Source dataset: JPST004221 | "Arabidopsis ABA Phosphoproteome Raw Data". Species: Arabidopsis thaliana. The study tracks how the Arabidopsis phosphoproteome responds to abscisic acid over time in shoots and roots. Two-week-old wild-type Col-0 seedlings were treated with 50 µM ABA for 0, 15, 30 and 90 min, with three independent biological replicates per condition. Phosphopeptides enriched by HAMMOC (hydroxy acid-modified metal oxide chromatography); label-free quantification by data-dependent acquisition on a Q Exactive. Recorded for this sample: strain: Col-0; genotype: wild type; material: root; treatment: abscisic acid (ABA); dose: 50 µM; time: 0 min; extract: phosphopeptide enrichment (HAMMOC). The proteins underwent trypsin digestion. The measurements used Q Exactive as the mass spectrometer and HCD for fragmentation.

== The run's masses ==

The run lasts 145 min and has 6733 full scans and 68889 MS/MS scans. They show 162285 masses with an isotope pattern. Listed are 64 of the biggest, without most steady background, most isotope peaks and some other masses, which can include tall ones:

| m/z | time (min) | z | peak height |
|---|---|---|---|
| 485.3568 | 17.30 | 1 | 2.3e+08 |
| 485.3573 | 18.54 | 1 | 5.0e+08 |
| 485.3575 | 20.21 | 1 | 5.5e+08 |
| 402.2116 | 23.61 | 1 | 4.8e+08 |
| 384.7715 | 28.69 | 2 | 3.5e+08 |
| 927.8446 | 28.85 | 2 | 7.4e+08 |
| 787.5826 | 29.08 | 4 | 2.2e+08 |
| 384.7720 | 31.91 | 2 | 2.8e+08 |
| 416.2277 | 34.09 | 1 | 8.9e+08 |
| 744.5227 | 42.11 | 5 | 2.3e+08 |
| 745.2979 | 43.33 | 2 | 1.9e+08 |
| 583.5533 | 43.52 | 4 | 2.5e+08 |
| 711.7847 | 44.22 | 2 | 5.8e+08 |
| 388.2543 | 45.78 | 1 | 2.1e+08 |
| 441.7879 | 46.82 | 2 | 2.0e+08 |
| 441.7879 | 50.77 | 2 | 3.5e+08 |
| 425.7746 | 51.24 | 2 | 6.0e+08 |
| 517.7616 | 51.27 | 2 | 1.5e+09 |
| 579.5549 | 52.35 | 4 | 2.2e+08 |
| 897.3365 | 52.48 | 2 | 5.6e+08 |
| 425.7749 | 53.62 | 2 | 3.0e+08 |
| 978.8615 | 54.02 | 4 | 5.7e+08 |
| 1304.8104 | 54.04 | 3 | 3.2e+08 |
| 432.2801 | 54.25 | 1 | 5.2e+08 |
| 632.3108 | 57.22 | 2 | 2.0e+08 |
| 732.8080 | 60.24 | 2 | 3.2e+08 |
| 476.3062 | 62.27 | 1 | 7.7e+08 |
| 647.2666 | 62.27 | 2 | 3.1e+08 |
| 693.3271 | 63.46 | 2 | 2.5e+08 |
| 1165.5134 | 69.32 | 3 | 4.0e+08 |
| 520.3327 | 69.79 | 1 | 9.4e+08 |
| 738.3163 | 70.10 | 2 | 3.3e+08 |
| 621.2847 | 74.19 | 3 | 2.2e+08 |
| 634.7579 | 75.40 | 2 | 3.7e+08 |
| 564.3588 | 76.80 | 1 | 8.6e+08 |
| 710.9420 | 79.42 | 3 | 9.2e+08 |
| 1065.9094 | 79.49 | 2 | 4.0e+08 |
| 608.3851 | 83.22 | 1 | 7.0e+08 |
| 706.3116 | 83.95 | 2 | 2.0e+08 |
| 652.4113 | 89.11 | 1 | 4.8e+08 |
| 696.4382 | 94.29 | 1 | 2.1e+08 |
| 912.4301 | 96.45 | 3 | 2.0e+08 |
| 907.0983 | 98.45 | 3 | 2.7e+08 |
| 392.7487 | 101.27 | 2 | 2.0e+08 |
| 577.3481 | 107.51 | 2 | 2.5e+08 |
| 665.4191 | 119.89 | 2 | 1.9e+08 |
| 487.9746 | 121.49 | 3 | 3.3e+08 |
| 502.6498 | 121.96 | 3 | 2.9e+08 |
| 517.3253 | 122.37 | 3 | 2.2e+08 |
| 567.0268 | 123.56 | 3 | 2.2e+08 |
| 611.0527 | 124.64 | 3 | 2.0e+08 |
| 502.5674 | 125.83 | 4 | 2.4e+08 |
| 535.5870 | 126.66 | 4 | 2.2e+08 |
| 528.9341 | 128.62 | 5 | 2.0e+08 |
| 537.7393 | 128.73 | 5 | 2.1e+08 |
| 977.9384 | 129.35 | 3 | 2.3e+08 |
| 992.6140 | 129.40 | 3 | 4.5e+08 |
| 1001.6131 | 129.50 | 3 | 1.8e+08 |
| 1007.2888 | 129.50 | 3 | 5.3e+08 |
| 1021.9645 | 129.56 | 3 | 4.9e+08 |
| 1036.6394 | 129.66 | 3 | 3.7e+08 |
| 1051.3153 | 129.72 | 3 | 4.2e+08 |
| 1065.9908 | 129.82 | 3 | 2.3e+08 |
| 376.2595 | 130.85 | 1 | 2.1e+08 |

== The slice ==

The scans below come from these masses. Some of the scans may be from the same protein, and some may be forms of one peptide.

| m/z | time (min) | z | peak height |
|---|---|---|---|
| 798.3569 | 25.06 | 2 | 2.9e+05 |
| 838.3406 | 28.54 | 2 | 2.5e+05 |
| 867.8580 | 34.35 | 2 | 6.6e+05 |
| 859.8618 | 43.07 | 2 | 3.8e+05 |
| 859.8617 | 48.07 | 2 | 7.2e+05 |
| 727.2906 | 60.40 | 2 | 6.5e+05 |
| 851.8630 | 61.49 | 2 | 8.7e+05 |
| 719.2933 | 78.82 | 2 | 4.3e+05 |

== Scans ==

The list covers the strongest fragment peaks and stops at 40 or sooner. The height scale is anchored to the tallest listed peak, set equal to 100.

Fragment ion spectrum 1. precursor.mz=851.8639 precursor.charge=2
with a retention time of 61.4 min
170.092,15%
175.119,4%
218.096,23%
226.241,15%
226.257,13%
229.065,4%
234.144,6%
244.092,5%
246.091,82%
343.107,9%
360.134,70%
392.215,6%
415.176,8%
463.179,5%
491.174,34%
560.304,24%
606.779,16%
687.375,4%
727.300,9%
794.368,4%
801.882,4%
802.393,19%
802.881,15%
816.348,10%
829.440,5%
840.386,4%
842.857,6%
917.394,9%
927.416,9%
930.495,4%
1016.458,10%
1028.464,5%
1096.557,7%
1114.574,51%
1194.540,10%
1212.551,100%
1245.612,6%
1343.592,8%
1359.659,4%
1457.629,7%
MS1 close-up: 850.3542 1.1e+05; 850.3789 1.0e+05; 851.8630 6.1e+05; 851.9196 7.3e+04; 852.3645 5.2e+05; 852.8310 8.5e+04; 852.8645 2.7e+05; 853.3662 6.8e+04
Marked peaks: y2+ +SK = 234.144, y4+ +GT = 392.215, y6+ +PA = 560.304, y7+ +S[Phospho] = 727.300, y8+ +L = 840.386, y9+ +S = 927.416, y10+ +T = 1028.464, y12+ +PS = 1212.551, y12++ = 606.779, y13+ +M = 1343.592, y14+ +N = 1457.629, b2+ +NM = 246.091, b3+ +N = 360.134, b4+ +M = 491.174, y9-H3PO4+ = 829.440, y10-H3PO4+ = 930.495, y12-H3PO4+ = 1114.574, y12-H2O+ = 1194.540, y13-H3PO4+ = 1245.612, y14-H3PO4+ = 1359.659, b2-NH3+ = 229.065, b3-NH3+ = 343.107, a2+ = 218.096, a4+ = 463.179, p-H3PO4++ = 802.881, p-H2O++ = 842.857
ID: NMNMPSTSLS[Phospho]PAGTSK, 99%
From: Casein kinase 1-like protein 3 (CKL3, Q93Z18)

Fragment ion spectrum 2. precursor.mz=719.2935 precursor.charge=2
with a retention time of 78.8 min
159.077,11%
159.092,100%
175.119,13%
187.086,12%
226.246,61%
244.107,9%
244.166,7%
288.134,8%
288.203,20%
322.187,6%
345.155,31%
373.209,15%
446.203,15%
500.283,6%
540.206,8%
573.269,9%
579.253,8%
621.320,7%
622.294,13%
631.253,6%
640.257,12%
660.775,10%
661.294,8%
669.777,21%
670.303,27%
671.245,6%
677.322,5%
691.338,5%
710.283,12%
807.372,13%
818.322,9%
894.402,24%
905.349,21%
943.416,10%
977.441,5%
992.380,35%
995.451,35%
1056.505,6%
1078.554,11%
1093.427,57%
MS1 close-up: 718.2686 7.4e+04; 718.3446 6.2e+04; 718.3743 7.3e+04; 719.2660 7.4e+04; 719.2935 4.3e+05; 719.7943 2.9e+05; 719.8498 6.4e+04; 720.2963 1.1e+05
Marked peaks: y3+ +PEK = 373.209, y4+ +S[Phospho] = 540.206, y5+ +M = 671.245, y6+ +F = 818.322, y7+ +S = 905.349, y8+ +S = 992.380, y9+ +T = 1093.427, y10++ +W = 640.257, b2+ +TG = 159.077, b3+ +W = 345.155, b4+ +T = 446.203, y5-H3PO4+ = 573.269, y7-H3PO4+ = 807.372, y8-H3PO4+ = 894.402, y9-H3PO4+ = 995.451, y10-H2O++ = 631.253, p-H3PO4++ = 670.303, p-H2O++ = 710.283, GW internal = 244.107, WT internal = 288.134, immonium W = 159.092
ID: TGWTSSFMS[Phospho]PEK, 99%
From: Casein kinase 1-like protein 3 (CKL3, Q93Z18)

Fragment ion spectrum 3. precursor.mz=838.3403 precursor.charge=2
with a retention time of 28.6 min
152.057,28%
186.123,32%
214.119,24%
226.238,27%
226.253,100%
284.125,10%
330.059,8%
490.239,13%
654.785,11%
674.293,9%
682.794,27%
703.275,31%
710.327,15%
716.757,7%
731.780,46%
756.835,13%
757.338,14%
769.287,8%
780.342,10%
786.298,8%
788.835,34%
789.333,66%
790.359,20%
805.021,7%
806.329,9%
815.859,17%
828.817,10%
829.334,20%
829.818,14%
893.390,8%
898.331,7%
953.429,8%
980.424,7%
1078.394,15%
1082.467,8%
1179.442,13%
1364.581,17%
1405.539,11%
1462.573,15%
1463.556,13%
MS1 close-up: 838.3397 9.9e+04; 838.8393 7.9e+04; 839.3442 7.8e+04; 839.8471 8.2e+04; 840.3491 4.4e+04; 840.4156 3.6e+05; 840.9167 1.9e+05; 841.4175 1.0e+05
Marked peaks: y5+ = 490.239, y7+ +GY = 710.327, y10+ +SNS[Phospho] = 1078.394, y11+ +T = 1179.442, y13+ +PE = 1405.539, y13++ = 703.275, y14+ +G = 1462.573, y14++ = 731.780, b2+ +NV = 214.119, y9-H3PO4+ = 893.390, y10-H3PO4+ = 980.424, y14-H3PO4+ = 1364.581, y14-H3PO4++ = 682.794, a2+ = 186.123, p-H2O++ = 829.334, p-NH3++ = 829.818, GPE internal = 284.125
ID: NVGPETSNS[Phospho]GYGSGNR, 80%; else NVGPETS[Phospho]NSGYGSGNR, 10%
From: Casein kinase 1-like protein 3 (CKL3, Q93Z18)

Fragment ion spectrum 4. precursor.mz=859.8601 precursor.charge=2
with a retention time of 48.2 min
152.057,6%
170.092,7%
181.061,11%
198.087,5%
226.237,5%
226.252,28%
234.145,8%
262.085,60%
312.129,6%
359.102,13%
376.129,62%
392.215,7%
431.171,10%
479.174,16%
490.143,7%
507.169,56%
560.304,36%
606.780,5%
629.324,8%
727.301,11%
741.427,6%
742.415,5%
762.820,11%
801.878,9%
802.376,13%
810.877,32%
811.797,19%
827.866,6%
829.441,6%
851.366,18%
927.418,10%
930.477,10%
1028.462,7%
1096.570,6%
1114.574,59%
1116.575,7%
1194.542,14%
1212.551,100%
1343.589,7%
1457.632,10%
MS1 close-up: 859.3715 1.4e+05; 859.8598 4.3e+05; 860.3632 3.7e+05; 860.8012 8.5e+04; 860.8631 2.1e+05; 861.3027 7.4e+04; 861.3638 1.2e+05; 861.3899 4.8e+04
Compared with scan 1, the neutral mass is about 15.99 Da heavier. Shared peaks include scan 1's y6+, y7+, y9+, y10+, y12+, y12++, y13+ and y14+. Moved by the same mass: that scan's b2+ to 262.085, b3+ to 376.129, b4+ to 507.169.
Marked peaks: y2+ +SK = 234.145, y4+ +GT = 392.215, y6+ +PA = 560.304, y7+ +S[Phospho] = 727.301, y9+ +SL = 927.418, y10+ +T = 1028.462, y12+ +PS = 1212.551, y12++ = 606.780, y13+ +M = 1343.589, y14+ +N = 1457.632, b2+ +NM[Oxidation] = 262.085, b3+ +N = 376.129, b4+ +M = 507.169, y7-H3PO4+ = 629.324, y8-H3PO4+ = 742.415, y9-H3PO4+ = 829.441, y12-H3PO4+ = 1114.574, y12-H2O+ = 1194.542, b2-CH4SO+ = 198.087, b3-CH4SO+ = 312.129, b3-NH3+ = 359.102, b4-NH3+ = 490.143, a4+ = 479.174, p-H3PO4++ = 810.877, p-CH4SO++ = 827.866
ID: NM[Oxidation]NMPSTSLS[Phospho]PAGTSK, 99%
From: Casein kinase 1-like protein 3 (CKL3, Q93Z18)

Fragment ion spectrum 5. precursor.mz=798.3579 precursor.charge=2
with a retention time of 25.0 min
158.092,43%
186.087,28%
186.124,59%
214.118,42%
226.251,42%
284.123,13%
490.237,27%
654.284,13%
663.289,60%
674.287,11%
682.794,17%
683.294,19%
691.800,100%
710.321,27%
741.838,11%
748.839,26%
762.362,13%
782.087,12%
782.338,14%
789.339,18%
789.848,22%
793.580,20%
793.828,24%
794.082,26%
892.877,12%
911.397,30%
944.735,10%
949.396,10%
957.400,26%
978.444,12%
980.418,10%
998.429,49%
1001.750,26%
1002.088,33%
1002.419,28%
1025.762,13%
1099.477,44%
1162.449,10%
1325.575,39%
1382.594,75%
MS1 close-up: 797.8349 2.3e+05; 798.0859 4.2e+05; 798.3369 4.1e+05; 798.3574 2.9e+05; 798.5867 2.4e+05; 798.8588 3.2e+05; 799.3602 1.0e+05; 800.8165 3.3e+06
Marked peaks: y5+ = 490.237, y7+ +GY = 710.321, y9+ +NS = 911.397, y10+ +S = 998.429, y11+ +T = 1099.477, y13+ +PE = 1325.575, y13++ = 663.289, y14+ +G = 1382.594, y14++ = 691.800, b2+ +NV = 214.118, y1-NH3+ = 158.092, y10-H2O+ = 980.418, y13-H2O++ = 654.284, y14-H2O++ = 682.794, b8-NH3+ = 782.338, a2+ = 186.124, p-NH3++ = 789.848, GPE internal = 284.123, y14-H2O++ iso1 = 683.294
ID: NVGPETSNSGYGSGNR, 90%
From: Casein kinase 1-like protein 3 (CKL3, Q93Z18)

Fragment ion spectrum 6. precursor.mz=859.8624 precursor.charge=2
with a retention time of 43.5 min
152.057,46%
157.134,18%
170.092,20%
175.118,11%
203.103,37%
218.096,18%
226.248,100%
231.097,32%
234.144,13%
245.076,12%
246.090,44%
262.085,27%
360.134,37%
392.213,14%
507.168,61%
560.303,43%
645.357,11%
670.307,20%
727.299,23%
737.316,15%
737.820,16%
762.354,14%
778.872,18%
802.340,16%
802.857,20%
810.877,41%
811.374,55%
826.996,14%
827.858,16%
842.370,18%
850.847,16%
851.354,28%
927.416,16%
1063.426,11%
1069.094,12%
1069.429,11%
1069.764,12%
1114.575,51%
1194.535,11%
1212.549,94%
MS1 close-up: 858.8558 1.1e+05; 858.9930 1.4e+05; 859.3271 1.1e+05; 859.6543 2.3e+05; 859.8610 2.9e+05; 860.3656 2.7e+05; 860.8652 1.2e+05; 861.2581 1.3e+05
Same precursor as scan 4, but 5 min earlier. A modification may sit on another residue here, which would move the fragments between the two sites. Recurring here: scan 4's b4+, y2+, y4+, y6+, y7+, y9+ and y12+.
Marked peaks: y2+ +SK = 234.144, y4+ +GT = 392.213, y6+ +PA = 560.303, y7+ +S[Phospho] = 727.299, y9+ +SL = 927.416, y12+ +PST = 1212.549, y14++ +NM[Oxidation] = 737.316, b2+ +NM = 246.090, b3+ +N = 360.134, b4+ +M[Oxidation] = 507.168, y12-H3PO4+ = 1114.575, y12-H2O+ = 1194.535, a2+ = 218.096, p-H3PO4++ = 810.877, p-CH4SO++ = 827.858, p-H2O++ = 850.847, NM[Oxidation] internal = 262.085, y14++ iso1 = 737.820, p-H3PO4++ iso1 = 811.374, p-H2O++ iso1 = 851.354
ID: NMNM[Oxidation]PSTSLS[Phospho]PAGTSK, 98%
From: Casein kinase 1-like protein 3 (CKL3, Q93Z18)

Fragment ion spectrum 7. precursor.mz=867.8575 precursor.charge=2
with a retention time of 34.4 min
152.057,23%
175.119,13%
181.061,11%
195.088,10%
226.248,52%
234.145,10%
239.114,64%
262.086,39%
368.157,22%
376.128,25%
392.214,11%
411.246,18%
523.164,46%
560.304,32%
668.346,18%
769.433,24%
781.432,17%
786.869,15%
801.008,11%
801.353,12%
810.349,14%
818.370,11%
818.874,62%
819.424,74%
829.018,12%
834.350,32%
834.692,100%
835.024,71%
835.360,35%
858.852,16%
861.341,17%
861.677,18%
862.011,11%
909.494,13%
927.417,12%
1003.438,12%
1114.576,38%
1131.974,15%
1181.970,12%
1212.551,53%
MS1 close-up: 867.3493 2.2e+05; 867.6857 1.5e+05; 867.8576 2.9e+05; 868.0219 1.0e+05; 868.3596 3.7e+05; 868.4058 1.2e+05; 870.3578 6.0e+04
Relative to scan 6, the neutral mass is about 15.99 Da heavier. The peaks in common include that scan's y2+, y4+, y6+, y9+ and y12+. Moved by the same mass: scan 6's b2+ to 262.086, b3+ to 376.128, b4+ to 523.164.
Marked peaks: y2+ +SK = 234.145, y4+ +GT = 392.214, y6+ +PA = 560.304, y9+ +SLS[Phospho] = 927.417, y12+ +PST = 1212.551, b2+ +NM[Oxidation] = 262.086, b3+ +N = 376.128, b4+ +M[Oxidation] = 523.164, y12-H3PO4+ = 1114.576, p-H3PO4++ = 818.874, p-H2O++ = 858.852
ID: NM[Oxidation]NM[Oxidation]PSTSLS[Phospho]PAGTSK, 85%; else NM[Oxidation]NM[Oxidation]PSTS[Phospho]LSPAGTSK, 5%
From: Casein kinase 1-like protein 3 (CKL3, Q93Z18)

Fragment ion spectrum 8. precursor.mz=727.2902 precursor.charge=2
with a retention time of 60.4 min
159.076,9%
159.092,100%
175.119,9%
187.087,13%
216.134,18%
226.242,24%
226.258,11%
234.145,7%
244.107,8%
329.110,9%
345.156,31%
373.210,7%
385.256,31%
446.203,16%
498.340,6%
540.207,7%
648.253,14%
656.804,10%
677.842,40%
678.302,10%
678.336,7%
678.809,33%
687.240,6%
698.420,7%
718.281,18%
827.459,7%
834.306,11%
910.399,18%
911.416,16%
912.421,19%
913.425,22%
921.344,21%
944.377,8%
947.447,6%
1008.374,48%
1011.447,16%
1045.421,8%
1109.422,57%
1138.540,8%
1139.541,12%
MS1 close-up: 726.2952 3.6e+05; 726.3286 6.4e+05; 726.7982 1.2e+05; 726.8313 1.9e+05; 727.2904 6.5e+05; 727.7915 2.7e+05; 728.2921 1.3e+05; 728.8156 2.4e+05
Compared with scan 2, the neutral mass is about 15.99 Da heavier. Shared peaks include that scan's b2+, b3+, b4+, y3+ and y4+. Shifted by that mass: that scan's y5+ to 687.240, y6+ to 834.306, y7+ to 921.344, y8+ to 1008.374, y9+ to 1109.422.
Marked peaks: y3+ +PEK = 373.210, y4+ +S[Phospho] = 540.207, y5+ +M[Oxidation] = 687.240, y6+ +F = 834.306, y7+ +S = 921.344, y8+ +S = 1008.374, y9+ +T = 1109.422, y10++ +W = 648.253, b2+ +TG = 159.076, b3+ +W = 345.156, b4+ +T = 446.203, y8-H3PO4+ = 910.399, y8-CH4SO+ = 944.377, y9-H3PO4+ = 1011.447, y9-CH4SO+ = 1045.421, p-H3PO4++ = 678.302, p-H2O++ = 718.281, GW internal = 244.107, immonium W = 159.092
ID: TGWTSSFM[Oxidation]S[Phospho]PEK, 99%
From: Casein kinase 1-like protein 3 (CKL3, Q93Z18)

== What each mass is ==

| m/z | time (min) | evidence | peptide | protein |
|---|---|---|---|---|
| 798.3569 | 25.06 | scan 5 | NVGPETSNSGYGSGNR | CKL3 |
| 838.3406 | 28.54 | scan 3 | NVGPETSNS[Phospho]GYGSGNR (site uncertain) | CKL3 |
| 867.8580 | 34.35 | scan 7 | NM[Oxidation]NM[Oxidation]PSTSLS[Phospho]PAGTSK (site uncertain) | CKL3 |
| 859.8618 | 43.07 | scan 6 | NMNM[Oxidation]PSTSLS[Phospho]PAGTSK | CKL3 |
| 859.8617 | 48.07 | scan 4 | NM[Oxidation]NMPSTSLS[Phospho]PAGTSK | CKL3 |
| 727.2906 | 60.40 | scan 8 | TGWTSSFM[Oxidation]S[Phospho]PEK | CKL3 |
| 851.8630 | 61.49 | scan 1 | NMNMPSTSLS[Phospho]PAGTSK | CKL3 |
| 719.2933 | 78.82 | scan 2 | TGWTSSFMS[Phospho]PEK | CKL3 |

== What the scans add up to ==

- Scans 1, 2, 3, 4, 5, 6, 7 and 8: 3 peptides of Casein kinase 1-like protein 3 (CKL3, Q93Z18). These scans cover residues 371-386 and 388-415 of its 415 residues.